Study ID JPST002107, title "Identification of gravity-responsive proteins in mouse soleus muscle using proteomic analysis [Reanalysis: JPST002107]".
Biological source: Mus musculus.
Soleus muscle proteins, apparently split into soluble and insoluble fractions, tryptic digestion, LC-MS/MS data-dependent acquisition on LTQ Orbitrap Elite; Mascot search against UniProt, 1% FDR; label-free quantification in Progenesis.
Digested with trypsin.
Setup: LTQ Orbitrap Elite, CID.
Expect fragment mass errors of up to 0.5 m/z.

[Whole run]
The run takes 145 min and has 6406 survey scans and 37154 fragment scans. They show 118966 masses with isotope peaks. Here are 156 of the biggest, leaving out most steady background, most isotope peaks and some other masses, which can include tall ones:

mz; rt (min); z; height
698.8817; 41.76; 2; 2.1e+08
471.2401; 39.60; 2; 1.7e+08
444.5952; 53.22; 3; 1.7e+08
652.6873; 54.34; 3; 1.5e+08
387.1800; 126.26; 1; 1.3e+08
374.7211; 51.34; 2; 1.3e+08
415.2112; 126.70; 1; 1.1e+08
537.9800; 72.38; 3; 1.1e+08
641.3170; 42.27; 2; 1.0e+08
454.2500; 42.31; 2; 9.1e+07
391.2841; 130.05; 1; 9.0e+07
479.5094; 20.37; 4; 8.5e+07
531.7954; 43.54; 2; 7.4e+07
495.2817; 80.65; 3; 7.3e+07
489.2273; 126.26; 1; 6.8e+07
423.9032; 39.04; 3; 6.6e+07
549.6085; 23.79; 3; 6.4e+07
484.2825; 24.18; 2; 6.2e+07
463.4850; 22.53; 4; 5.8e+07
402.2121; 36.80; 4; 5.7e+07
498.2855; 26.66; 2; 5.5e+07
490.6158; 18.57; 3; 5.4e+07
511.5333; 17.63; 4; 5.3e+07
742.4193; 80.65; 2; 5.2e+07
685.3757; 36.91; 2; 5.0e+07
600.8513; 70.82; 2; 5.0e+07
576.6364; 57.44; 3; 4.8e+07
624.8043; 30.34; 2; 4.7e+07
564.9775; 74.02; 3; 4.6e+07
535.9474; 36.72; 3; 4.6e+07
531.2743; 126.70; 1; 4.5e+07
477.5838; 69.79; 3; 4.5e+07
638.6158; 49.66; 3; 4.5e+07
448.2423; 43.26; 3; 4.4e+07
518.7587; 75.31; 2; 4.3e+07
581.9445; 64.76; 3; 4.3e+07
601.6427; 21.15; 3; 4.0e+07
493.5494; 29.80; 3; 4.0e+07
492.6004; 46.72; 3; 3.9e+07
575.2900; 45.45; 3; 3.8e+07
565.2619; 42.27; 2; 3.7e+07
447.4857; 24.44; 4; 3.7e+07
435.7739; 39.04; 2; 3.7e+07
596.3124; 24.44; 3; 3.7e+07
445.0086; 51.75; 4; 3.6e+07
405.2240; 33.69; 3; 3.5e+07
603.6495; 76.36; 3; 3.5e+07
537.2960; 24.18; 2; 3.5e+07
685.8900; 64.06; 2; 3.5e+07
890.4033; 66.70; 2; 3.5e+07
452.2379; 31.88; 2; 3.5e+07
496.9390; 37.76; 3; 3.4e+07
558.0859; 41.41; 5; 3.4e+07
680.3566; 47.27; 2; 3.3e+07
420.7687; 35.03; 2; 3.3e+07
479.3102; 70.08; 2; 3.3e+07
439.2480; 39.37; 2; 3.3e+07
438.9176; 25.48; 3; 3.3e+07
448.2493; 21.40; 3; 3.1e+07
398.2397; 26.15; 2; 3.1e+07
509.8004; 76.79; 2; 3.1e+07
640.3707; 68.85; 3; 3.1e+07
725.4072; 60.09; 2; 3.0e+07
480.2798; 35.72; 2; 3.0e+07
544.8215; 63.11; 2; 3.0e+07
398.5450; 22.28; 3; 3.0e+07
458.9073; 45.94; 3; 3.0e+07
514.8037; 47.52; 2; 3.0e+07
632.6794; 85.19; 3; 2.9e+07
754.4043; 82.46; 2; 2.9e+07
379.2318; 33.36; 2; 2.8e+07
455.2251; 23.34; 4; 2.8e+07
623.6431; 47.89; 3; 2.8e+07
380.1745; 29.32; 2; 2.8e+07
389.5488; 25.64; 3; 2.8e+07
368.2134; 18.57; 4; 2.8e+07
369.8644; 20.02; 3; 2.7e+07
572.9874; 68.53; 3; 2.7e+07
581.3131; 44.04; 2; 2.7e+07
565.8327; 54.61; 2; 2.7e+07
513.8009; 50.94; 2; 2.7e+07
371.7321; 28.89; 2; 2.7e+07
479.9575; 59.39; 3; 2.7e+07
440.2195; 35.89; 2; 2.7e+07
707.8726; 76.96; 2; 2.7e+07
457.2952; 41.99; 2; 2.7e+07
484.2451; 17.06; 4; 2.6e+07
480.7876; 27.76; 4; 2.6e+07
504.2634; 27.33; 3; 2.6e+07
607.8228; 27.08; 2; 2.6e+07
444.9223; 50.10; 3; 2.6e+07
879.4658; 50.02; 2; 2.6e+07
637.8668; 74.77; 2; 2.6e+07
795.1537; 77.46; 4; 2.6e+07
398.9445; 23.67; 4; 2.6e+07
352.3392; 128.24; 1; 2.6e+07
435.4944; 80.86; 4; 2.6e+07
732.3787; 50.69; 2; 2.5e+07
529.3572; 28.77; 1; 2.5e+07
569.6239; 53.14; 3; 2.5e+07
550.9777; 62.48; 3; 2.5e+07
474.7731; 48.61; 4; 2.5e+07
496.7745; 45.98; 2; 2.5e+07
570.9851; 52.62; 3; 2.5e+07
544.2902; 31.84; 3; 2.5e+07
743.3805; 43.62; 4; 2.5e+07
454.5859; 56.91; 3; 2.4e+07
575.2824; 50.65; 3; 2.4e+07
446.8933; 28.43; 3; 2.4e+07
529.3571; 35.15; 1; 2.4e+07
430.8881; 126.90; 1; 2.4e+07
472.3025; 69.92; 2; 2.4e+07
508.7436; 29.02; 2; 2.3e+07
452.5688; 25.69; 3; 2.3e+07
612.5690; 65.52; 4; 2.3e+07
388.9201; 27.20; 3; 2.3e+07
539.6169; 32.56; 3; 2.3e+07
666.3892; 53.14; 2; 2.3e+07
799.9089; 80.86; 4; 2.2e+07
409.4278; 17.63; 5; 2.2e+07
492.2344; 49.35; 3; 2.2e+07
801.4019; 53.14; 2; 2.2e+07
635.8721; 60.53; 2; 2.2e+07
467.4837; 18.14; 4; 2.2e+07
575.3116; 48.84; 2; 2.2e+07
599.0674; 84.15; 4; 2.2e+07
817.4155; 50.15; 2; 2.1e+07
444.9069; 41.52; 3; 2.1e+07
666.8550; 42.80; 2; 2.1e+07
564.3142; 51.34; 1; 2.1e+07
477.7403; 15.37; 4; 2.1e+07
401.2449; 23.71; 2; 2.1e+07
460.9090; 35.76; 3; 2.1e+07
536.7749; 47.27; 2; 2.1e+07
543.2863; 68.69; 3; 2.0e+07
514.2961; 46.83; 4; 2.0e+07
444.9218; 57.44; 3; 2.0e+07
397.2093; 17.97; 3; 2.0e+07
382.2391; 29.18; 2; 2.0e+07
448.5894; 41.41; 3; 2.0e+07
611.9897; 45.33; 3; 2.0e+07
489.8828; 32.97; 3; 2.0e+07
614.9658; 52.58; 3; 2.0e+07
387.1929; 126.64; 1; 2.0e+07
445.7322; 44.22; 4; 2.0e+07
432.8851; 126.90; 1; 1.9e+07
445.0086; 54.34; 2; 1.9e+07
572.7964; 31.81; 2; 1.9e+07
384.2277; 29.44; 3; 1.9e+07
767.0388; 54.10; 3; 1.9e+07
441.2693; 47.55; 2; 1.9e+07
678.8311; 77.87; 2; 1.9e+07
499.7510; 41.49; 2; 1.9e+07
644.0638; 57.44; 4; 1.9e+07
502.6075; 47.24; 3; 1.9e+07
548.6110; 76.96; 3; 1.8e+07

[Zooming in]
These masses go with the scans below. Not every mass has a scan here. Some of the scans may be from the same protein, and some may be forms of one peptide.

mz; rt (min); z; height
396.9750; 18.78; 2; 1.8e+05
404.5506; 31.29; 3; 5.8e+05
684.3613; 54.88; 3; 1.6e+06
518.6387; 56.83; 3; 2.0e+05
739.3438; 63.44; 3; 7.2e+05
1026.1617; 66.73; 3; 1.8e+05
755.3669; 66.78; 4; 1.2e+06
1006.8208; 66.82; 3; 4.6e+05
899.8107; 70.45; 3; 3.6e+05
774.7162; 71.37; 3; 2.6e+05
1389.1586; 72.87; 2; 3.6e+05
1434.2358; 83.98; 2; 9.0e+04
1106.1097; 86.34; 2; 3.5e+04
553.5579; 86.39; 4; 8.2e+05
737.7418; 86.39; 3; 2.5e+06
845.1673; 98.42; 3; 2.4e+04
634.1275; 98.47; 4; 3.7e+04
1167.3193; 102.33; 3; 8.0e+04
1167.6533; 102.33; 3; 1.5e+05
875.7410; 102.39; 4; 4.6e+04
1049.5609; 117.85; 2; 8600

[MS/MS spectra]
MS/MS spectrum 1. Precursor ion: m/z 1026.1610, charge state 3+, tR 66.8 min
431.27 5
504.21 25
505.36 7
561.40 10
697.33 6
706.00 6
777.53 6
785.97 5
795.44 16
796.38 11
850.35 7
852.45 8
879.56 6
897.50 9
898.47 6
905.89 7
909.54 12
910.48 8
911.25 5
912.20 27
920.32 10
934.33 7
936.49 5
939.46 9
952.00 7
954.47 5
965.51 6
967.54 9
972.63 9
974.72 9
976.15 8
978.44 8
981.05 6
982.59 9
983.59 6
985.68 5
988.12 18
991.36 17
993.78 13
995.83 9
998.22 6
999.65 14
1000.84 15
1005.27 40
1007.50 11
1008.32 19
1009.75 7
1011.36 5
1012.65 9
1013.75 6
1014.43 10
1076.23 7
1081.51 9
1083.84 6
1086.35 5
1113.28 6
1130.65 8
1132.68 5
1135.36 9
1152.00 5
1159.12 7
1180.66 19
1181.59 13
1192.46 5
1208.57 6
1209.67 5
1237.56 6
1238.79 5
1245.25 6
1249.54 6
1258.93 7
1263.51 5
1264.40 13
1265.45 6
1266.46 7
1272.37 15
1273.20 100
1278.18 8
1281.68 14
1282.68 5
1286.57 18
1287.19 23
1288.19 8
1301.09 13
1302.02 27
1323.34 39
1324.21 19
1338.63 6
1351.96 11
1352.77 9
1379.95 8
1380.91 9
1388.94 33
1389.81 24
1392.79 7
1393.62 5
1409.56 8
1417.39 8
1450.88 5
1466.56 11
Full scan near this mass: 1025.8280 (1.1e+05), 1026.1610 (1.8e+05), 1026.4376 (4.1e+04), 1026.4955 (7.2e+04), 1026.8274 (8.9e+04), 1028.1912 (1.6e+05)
Fragment ions:
1323.34  y24++
1388.94  y25++
504.21  y4+
1287.19  b23++
1180.66  y11+
795.44  y7+
1281.68  y12+
1181.59  y11+ isotope
909.54  y8+
1007.50  y9-NH3+
910.48  y8+ isotope
905.89  y16++
505.36  y4+ isotope
1249.54  b11-NH3+
1152.00  y20++
1282.68  y12+ isotope
Peptide: NK[+58.0055]MTPSGYTLDQC[+57.0215]IQTGVDNPGHPFIK 35% or anything else 65%
From: Creatine kinase S-type, mitochondrial (Ckmt2, Q6P8J7), if the peptide is right

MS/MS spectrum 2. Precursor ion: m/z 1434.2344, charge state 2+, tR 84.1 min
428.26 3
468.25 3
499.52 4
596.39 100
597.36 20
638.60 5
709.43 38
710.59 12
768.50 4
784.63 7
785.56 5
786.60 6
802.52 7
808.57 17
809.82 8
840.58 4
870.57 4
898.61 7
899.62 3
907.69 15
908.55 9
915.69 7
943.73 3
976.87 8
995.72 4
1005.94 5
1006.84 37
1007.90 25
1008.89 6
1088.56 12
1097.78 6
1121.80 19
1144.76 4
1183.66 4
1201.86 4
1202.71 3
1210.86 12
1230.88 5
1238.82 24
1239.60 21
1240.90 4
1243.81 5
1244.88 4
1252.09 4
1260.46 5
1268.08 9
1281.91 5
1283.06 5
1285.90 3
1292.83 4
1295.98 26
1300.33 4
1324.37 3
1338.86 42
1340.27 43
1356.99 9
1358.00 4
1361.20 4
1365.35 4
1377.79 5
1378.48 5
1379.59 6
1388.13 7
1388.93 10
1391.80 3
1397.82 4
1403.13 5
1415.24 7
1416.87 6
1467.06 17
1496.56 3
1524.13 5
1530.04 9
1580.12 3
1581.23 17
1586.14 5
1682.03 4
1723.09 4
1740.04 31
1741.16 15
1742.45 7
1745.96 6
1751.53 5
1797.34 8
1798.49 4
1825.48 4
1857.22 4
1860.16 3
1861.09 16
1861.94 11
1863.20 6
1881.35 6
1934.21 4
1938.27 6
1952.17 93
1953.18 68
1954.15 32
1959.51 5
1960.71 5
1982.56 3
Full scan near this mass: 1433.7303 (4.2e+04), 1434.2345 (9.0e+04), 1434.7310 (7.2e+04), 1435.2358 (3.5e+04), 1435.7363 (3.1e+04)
Fragment ions: no ion series assigned
Peptide: no reliable match

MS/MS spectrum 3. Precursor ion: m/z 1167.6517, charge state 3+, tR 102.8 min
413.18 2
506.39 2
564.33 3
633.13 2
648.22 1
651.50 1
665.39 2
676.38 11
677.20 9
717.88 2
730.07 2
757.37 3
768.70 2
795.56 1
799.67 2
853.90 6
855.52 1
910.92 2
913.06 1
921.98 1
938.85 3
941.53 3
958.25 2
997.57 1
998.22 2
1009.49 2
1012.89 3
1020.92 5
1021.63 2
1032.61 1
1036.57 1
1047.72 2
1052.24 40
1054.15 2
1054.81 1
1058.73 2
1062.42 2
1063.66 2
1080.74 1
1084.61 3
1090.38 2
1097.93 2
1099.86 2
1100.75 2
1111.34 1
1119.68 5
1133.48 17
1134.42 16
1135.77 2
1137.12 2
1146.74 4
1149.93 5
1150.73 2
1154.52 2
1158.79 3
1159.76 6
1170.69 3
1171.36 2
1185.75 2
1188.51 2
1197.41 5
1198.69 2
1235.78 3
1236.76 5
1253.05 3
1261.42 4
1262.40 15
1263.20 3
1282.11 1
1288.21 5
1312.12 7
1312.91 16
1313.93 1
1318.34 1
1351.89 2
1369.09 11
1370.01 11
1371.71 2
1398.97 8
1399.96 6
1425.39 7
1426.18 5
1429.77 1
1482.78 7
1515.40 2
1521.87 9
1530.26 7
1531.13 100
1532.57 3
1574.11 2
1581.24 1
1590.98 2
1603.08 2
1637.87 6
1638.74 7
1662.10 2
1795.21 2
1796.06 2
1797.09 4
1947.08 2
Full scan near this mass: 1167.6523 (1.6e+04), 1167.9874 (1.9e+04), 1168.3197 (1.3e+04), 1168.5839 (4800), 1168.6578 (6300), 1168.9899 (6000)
Fragment ions:
1531.13  y29++
1052.24  y21++
1133.48  y22++
1312.91  y25++
1262.40  y24++
1369.09  y26++
1521.87  y29-H2O++
1398.97  b12+
853.90  y17++
1637.87  y31++
1399.96  b12+ isotope
Peptide: LLDVPILLTEQYPEGLGPTVPELGAQ[+0.9840]GIRPVSK 25% or anything else 75%
From: Isochorismatase domain-containing protein 2A (Isoc2a, P85094), if the peptide is right

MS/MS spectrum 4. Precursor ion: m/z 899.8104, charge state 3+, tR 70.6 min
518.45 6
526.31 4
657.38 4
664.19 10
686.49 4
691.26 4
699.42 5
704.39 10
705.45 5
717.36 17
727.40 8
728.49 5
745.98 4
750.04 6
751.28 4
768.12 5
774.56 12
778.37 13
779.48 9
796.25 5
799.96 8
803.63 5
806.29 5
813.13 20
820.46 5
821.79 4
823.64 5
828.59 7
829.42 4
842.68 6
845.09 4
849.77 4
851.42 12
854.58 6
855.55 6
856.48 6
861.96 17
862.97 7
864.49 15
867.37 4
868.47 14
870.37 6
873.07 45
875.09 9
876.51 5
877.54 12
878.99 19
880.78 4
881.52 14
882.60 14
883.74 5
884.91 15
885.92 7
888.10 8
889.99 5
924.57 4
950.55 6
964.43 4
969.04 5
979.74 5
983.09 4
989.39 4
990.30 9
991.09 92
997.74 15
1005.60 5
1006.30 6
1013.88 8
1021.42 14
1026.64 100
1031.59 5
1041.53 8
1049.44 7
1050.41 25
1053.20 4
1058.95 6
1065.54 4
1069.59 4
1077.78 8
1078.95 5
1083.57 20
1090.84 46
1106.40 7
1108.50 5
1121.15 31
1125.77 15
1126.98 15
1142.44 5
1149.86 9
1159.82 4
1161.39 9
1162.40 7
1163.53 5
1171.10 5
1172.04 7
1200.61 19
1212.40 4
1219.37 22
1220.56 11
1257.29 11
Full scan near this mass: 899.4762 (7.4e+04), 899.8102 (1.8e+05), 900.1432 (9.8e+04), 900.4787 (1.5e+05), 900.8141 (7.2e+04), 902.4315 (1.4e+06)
Fragment ions:
1026.64  y19++
991.09  y18++
1090.84  y20++
1219.37  y23++ or b22++
717.36  b7+
1021.42  b18++
851.42  b24+++
1077.78  b19++
657.38  y7+
Peptide: IFDAAKAPIQWEERNVTAIQ[+0.9840]GPGGK 35% or IFDAAKAPIQ[+0.9840]WEERNVTAIQGPGGK 30% or IFDAAKAPIQWEERN[+0.9840]VTAIQGPGGK 20% or anything else 15%
These differ only in where the modification sits.
From: Isocitrate dehydrogenase [NAD] subunit alpha, mitochondrial (Idh3a, Q9D6R2)

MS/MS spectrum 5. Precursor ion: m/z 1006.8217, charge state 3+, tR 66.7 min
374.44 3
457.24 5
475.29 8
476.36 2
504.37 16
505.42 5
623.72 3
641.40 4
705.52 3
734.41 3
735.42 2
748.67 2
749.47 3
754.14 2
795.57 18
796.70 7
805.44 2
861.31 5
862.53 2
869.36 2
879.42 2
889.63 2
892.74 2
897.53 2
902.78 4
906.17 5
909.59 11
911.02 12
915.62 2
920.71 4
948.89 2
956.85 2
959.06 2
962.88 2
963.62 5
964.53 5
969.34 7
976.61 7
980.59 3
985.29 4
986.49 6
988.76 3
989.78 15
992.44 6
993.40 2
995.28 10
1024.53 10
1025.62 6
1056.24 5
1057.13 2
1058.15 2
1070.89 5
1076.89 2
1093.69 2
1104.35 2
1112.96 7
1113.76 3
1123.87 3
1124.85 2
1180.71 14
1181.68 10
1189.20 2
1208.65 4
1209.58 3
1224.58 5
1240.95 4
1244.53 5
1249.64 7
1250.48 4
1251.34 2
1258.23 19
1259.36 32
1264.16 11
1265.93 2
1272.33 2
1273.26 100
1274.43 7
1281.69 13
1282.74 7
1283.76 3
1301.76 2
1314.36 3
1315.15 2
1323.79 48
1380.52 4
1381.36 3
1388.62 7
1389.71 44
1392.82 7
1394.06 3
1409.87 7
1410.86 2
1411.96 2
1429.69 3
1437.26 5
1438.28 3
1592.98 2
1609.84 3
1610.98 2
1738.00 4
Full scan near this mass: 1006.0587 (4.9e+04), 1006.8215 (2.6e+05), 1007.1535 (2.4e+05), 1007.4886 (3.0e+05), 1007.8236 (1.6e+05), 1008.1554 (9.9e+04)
Fragment ions:
1258.23  b23++
795.57  y7+
504.37  y4+
989.78  b18-NH3++
1281.69  y12+
911.02  b16-H2O++
909.59  y8+
1024.53  y9+
475.29  b4+
1282.74  y12+ isotope
796.70  y7+ isotope
1388.62  y25++
1409.87  y13+
1025.62  y9+ isotope
906.17  y16++
457.24  b4-H2O+
505.42  y4+ isotope
1208.65  b11+
1209.58  b11+ isotope
980.59  b9+
1609.84  b14+
705.52  y13++
476.36  b4+ isotope
1410.86  y13+ isotope
1093.69  b10+
805.44  b14++
879.42  b8+
1610.98  b14+ isotope
Peptide: NKMTPSGYTLDQC[+57.0215]IQTGVDNPGHPFIK 99%
From: Creatine kinase S-type, mitochondrial (Ckmt2, Q6P8J7)

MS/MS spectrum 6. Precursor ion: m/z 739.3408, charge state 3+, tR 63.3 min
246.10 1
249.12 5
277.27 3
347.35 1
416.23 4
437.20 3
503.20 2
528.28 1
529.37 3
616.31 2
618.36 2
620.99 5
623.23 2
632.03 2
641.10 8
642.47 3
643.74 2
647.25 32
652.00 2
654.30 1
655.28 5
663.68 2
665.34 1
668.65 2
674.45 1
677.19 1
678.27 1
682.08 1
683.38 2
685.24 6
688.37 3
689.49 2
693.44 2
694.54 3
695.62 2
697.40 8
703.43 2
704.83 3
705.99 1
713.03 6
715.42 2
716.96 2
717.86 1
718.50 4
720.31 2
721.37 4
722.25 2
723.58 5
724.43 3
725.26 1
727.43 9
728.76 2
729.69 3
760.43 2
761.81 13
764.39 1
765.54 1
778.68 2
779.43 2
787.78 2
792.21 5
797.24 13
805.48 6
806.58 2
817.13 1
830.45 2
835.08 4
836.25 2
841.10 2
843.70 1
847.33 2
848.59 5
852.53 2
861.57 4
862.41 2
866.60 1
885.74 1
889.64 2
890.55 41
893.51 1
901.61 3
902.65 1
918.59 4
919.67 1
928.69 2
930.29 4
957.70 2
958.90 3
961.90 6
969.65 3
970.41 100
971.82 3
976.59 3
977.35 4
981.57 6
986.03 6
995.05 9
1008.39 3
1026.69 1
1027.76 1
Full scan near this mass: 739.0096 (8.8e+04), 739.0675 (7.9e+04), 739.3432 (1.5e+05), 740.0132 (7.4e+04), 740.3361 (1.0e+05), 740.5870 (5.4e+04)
Fragment ions:
970.41  y16++
890.55  y15++
797.24  y13++
761.81  y12++
986.03  b16++
249.12  a2+
437.20  b3+
277.27  b2+
Peptide: YIC[+57.0215]GEAPDYDRSQ[+0.9840]WLDVK 45% or anything else 55%
From: Glutathione S-transferase Mu 5 (Gstm5, P48774), if the peptide is right

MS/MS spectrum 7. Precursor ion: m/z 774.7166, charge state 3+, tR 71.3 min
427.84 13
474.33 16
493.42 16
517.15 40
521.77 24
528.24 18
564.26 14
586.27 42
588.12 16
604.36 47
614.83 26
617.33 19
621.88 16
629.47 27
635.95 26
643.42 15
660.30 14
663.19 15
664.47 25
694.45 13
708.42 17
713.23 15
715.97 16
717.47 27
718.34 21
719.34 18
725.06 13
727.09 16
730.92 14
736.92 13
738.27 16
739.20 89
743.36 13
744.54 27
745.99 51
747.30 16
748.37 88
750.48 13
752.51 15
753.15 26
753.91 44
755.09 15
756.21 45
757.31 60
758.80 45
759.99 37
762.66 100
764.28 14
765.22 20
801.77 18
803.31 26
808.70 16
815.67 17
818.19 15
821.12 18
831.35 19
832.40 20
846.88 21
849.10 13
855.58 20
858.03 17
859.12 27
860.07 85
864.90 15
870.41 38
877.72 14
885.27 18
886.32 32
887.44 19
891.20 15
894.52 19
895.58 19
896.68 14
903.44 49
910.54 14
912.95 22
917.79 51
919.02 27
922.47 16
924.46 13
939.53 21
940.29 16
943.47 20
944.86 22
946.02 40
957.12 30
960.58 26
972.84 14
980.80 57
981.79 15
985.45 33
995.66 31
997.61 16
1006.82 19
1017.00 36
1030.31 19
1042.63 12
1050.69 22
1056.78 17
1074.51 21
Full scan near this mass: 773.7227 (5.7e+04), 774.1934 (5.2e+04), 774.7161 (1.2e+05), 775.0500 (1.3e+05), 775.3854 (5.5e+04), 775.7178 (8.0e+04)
Fragment ions:
860.07  b17++
745.99  b15++
903.44  b18++
604.36  y5+
517.15  y4+
1017.00  b20++
985.45  b11+
886.32  b10+
995.66  y8+ or y19-H2O++
717.47  y6+
614.83  b13++
803.31  b16++
960.58  b19++
664.47  b14++
1074.51  b21++ or y21-H2O++
832.40  y7+
887.44  b10+ isotope
528.24  b6+
493.42  b11++
643.42  b7+
Peptide: RGTGGVDTAAVAD[+57.0215]VYDISNIDR 55% or [+57.0215]-RGTGGVDTAAVADVYDISNIDR 10% or RGTGGVD[+57.0215]TAAVADVYDISNIDR 5% or anything else 30%
These differ only in where the modification sits.
From: Creatine kinase S-type, mitochondrial (Ckmt2, Q6P8J7), if the peptide is right

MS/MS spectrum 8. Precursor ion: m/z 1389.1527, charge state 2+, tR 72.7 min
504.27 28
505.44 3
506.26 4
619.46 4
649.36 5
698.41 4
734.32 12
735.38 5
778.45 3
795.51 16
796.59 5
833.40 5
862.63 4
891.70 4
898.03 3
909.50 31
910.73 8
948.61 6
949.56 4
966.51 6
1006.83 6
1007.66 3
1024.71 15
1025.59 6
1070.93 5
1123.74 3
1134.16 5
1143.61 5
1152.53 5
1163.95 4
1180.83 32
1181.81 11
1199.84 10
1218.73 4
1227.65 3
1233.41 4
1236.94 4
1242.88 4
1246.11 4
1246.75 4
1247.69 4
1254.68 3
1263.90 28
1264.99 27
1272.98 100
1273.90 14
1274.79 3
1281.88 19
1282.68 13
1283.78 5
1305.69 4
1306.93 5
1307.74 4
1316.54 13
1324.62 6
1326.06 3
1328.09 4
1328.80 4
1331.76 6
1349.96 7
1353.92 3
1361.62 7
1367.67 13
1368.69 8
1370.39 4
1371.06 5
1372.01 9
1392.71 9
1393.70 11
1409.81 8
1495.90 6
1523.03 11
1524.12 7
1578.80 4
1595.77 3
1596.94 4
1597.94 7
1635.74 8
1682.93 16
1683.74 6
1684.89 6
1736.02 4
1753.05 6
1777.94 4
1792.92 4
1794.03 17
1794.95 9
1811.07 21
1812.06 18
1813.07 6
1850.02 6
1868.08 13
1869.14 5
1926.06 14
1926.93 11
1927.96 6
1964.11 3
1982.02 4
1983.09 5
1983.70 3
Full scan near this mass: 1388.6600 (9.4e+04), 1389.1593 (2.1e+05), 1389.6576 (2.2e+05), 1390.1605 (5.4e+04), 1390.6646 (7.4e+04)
Fragment ions:
1272.98  y23++
1180.83  y21++
504.27  y4+
1794.03  y16-H2O+
795.51  y7+
1367.67  b12+
1868.08  b17+
1393.70  y13-NH3+
1392.71  y13-H2O+
1794.95  y16-H2O+ isotope
1368.69  b12+ isotope
1635.74  b15-H2O+
948.61  b9-H2O+
1495.90  b13+
966.51  b9+
1753.05  b16+
1869.14  b17+ isotope
796.59  y7+ isotope
833.40  b8-H2O+
698.41  y6+
1596.94  b14+
949.56  b9-H2O+ isotope
1578.80  b14-H2O+
505.44  y4+ isotope
778.45  y7-NH3+
1254.68  b11+
Peptide: MTPSGYTLDQC[+57.0215]IQTGVDN[+0.9840]PGHPFIK 65% or MTPSGYTLDQC[+57.0215]IQTGVDNPGHPFIK as its M+1 isotope 25%
A deamidated peptide is hard to tell from a heavier isotope of the unmodified one.
From: Creatine kinase S-type, mitochondrial (Ckmt2, Q6P8J7)

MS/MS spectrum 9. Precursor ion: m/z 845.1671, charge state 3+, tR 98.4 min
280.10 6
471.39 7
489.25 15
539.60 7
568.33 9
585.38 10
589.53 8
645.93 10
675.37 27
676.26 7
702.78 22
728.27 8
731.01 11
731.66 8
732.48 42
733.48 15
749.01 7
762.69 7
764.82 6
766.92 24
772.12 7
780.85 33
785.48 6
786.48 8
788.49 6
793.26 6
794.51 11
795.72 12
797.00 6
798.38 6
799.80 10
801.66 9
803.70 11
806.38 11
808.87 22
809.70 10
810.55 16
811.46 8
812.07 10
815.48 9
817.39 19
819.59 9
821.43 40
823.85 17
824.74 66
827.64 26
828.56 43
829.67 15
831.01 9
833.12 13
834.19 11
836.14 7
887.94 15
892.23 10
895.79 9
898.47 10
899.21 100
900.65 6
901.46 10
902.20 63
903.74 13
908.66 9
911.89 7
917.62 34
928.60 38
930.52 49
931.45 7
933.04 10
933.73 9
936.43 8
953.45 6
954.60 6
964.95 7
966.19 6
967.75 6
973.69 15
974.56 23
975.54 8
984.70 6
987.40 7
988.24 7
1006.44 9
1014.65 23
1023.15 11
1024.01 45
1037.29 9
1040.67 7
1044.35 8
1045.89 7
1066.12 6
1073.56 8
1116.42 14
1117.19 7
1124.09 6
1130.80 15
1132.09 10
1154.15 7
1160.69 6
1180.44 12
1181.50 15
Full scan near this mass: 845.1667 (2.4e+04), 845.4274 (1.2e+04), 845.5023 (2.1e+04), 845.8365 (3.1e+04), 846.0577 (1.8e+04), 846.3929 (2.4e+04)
Fragment ions:
930.52  b19++
732.48  y6+
821.43  y16++
780.85  b16++
675.37  y5+
974.56  y8+
702.78  b14++
489.25  y3+
733.48  y6+ isotope
973.69  b20++
1130.80  y10+
1116.42  b22++
1180.44  b23++
731.01  b15++
794.51  b7+
1023.15  b21++
645.93  b13++
901.46  b18++
1073.56  y9+
975.54  y8+ isotope
676.26  y5+ isotope
1040.67  y20++
Peptide: KVPEKLVVIGAGVIGVELGSVWQR 99%
From: Dihydrolipoyl dehydrogenase, mitochondrial (Dld, O08749)

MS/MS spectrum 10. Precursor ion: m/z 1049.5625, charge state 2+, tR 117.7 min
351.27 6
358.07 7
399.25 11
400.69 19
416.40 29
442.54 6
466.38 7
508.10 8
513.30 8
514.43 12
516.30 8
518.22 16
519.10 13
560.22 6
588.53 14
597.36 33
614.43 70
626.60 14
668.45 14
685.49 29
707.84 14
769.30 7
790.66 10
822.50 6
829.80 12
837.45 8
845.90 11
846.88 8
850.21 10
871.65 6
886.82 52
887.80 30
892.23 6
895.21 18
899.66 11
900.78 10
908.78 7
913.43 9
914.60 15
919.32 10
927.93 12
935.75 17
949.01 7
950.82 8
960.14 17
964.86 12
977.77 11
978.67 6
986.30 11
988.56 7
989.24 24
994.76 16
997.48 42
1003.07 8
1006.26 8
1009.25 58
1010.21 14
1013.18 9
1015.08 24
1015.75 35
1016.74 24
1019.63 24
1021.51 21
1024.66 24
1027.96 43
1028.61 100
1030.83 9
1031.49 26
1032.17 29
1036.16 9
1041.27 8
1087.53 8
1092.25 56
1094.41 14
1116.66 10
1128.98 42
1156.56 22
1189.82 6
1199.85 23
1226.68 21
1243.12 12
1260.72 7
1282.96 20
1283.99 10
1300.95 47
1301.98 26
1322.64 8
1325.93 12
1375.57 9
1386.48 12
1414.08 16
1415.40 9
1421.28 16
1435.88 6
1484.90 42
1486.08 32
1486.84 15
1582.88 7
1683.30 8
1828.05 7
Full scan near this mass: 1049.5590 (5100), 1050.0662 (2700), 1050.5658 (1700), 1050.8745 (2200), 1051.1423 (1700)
Fragment ions:
614.43  b5+
886.82  y9+
1300.95  y13+
1484.90  y15+
1128.98  y11+
1015.75  y10+
597.36  b5-NH3+
1486.08  y15+ isotope
887.80  y9+ isotope
685.49  b6+
416.40  y4+
1301.98  y13+ isotope
1016.74  y10+ isotope
1199.85  y12+
1282.96  y13-H2O+
1414.08  y14+
668.45  b6-NH3+
588.53  y6+
707.84  y14++
514.43  y5-NH3+
829.80  y8+
899.66  b8+
1283.99  y13-H2O+ isotope
871.65  a8+
Peptide: [+43.0058]-EVENVAITALEGLKGDLAGR 75% or anything else 25%
From: Creatine kinase S-type, mitochondrial (Ckmt2, Q6P8J7), if the peptide is right

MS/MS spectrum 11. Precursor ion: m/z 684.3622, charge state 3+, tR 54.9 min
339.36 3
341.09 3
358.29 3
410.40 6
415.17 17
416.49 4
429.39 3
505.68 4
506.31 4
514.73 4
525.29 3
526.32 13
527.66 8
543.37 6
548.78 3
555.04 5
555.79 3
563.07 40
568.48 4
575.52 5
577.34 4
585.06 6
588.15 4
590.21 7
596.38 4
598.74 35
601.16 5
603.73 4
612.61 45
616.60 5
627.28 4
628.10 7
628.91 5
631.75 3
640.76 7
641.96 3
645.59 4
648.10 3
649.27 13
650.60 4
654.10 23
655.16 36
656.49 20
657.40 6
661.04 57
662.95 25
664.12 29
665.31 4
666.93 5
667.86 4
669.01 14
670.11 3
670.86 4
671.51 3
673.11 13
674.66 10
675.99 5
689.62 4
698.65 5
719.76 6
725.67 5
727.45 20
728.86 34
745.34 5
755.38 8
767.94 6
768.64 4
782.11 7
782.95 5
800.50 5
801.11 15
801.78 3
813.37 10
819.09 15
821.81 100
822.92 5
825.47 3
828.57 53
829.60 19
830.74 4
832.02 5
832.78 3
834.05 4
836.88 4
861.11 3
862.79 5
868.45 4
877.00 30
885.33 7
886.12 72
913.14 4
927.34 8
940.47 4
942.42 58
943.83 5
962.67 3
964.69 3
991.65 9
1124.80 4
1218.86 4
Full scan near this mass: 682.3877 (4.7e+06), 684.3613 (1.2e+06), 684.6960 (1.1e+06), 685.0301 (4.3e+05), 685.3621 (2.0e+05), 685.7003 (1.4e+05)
Fragment ions:
821.81  y15++
942.42  y17++
661.04  y18+++
828.57  y9+
612.61  b10++
563.07  b9++
728.86  y14++
664.12  y13++
662.95  b11++
654.10  b11-H2O++
727.45  y8+
656.49  y7+
829.60  y9+ isotope
415.17  y5+ or y9++
819.09  b14++
526.32  y6-NH3+
755.38  b13++
927.34  y10+
657.40  y7+ isotope
543.37  y6+
410.40  b4+
596.38  b5+
358.29  y4+
Peptide: APIQWEERNVTAIQGPGGK 99%
From: Isocitrate dehydrogenase [NAD] subunit alpha, mitochondrial (Idh3a, Q9D6R2)

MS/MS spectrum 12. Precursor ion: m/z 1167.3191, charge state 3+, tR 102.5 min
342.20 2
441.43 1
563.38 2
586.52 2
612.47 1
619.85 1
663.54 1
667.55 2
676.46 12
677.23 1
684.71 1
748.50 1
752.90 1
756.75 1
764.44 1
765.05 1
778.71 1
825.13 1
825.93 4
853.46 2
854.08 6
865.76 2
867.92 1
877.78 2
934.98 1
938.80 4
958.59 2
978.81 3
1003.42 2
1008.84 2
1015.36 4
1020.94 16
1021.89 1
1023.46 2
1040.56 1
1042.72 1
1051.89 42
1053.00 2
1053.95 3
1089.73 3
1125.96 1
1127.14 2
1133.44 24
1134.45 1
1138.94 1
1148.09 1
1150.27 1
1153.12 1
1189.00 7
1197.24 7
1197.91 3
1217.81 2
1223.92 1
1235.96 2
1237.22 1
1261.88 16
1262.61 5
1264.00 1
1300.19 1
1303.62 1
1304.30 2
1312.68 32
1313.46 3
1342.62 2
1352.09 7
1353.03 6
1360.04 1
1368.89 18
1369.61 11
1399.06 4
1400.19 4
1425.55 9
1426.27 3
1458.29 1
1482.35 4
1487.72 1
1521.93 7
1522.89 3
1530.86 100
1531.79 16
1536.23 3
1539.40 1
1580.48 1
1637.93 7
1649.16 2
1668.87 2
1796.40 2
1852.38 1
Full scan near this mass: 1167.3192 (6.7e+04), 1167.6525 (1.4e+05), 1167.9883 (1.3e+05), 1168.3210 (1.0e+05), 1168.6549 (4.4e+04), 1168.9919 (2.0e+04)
Fragment ions:
1051.89  y21++
1312.68  y25++
1133.44  y22++
1368.89  y26++
1020.94  y29+++
1261.88  y24++
676.46  y13++
1425.55  y27++
1197.24  y23++
938.80  y19++
978.81  b9+
1089.73  b10-H2O+
1536.23  b29++
342.20  b3+
853.46  y17++
877.78  b8+
Peptide: LLDVPILLTEQYPEGLGPTVPELGAQGIRPVSK 99%
From: Isochorismatase domain-containing protein 2A (Isoc2a, P85094)

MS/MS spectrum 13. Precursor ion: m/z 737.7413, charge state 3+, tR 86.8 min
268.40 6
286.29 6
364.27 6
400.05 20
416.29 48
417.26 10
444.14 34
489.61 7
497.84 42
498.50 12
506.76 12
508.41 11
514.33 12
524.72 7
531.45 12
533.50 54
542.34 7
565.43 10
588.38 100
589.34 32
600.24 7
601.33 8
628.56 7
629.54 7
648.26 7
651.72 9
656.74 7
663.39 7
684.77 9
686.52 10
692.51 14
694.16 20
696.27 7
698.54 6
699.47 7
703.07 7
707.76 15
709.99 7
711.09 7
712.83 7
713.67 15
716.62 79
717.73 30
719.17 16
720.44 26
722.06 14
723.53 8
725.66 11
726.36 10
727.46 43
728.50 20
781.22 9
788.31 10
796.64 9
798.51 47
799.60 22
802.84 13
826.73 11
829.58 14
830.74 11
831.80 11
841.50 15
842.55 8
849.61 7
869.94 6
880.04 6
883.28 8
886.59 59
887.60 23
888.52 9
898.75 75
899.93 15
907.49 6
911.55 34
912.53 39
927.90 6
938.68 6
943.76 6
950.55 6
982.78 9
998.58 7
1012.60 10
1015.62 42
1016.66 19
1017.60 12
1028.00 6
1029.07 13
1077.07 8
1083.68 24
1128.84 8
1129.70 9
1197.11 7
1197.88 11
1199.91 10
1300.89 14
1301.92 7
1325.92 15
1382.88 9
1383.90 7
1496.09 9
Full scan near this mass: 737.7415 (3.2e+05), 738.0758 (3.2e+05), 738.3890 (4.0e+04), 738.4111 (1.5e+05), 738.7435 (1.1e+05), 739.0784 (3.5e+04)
Fragment ions:
588.38  y6+
716.62  y7+
898.75  b17++
886.59  y9+
533.50  b10-H2O++
416.29  y4+
798.51  b7+
727.46  b6+
1015.62  y10+
444.14  y9++
911.55  b8+
589.34  y6+ isotope
717.73  y7+ isotope
1083.68  b10+
887.60  y9+ isotope
799.60  b7+ isotope
728.50  b6+ isotope
400.05  b7++
1016.66  y10+ isotope
707.76  y14++
1325.92  b12+
829.58  y8+
1300.89  y13+
531.45  y5+
506.76  b9++
514.33  b4+
508.41  y10++
1012.60  b9+
417.26  y4+ isotope
1382.88  b13+
1128.84  y11+
849.61  y17++
998.58  y10-NH3+
1383.90  b13+ isotope
1301.92  y13+ isotope
663.39  b12++
364.27  b6++
Peptide: REVENVAITALEGLKGDLAGR 99%
From: Creatine kinase S-type, mitochondrial (Ckmt2, Q6P8J7)

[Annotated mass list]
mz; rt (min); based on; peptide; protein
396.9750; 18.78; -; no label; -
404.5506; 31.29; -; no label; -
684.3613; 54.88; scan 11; APIQWEERNVTAIQGPGGK; Idh3a
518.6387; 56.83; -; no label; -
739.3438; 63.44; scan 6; YIC[+57.0215]GEAPDYDRSQ[+0.9840]WLDVK (only a guess); Gstm5, if the peptide is right
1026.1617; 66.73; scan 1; NK[+58.0055]MTPSGYTLDQC[+57.0215]IQTGVDNPGHPFIK (only a guess); Ckmt2, if the peptide is right
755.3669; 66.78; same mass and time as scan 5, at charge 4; NKMTPSGYTLDQC[+57.0215]IQTGVDNPGHPFIK; Ckmt2
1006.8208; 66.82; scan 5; NKMTPSGYTLDQC[+57.0215]IQTGVDNPGHPFIK; Ckmt2
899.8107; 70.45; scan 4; IFDAAKAPIQWEERNVTAIQ[+0.9840]GPGGK (site uncertain); Idh3a
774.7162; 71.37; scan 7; RGTGGVDTAAVAD[+57.0215]VYDISNIDR (uncertain); Ckmt2, if the peptide is right
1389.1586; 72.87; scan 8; MTPSGYTLDQC[+57.0215]IQTGVDN[+0.9840]PGHPFIK (uncertain); Ckmt2
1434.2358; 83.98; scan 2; no label; -
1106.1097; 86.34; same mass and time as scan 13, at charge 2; REVENVAITALEGLKGDLAGR; Ckmt2
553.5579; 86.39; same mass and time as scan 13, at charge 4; REVENVAITALEGLKGDLAGR; Ckmt2
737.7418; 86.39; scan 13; REVENVAITALEGLKGDLAGR; Ckmt2
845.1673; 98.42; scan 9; KVPEKLVVIGAGVIGVELGSVWQR; Dld
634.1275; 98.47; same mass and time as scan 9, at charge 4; KVPEKLVVIGAGVIGVELGSVWQR; Dld
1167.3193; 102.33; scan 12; LLDVPILLTEQYPEGLGPTVPELGAQGIRPVSK; Isoc2a
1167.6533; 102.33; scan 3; LLDVPILLTEQYPEGLGPTVPELGAQ[+0.9840]GIRPVSK (only a guess); Isoc2a, if the peptide is right
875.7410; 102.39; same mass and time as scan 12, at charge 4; LLDVPILLTEQYPEGLGPTVPELGAQGIRPVSK; Isoc2a
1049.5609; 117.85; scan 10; [+43.0058]-EVENVAITALEGLKGDLAGR (uncertain); Ckmt2, if the peptide is right

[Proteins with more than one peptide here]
- Scans 4 and 11: 2 peptides of Isocitrate dehydrogenase [NAD] subunit alpha, mitochondrial (Idh3a, Q9D6R2). These scans cover residues 53-77 of its 366 residues.
- Scans 5, 8 and 13: 3 peptides of Creatine kinase S-type, mitochondrial (Ckmt2, Q6P8J7). These scans cover residues 78-104 and 186-206 of its 419 residues. Scans 1, 7 and 10 may belong here too.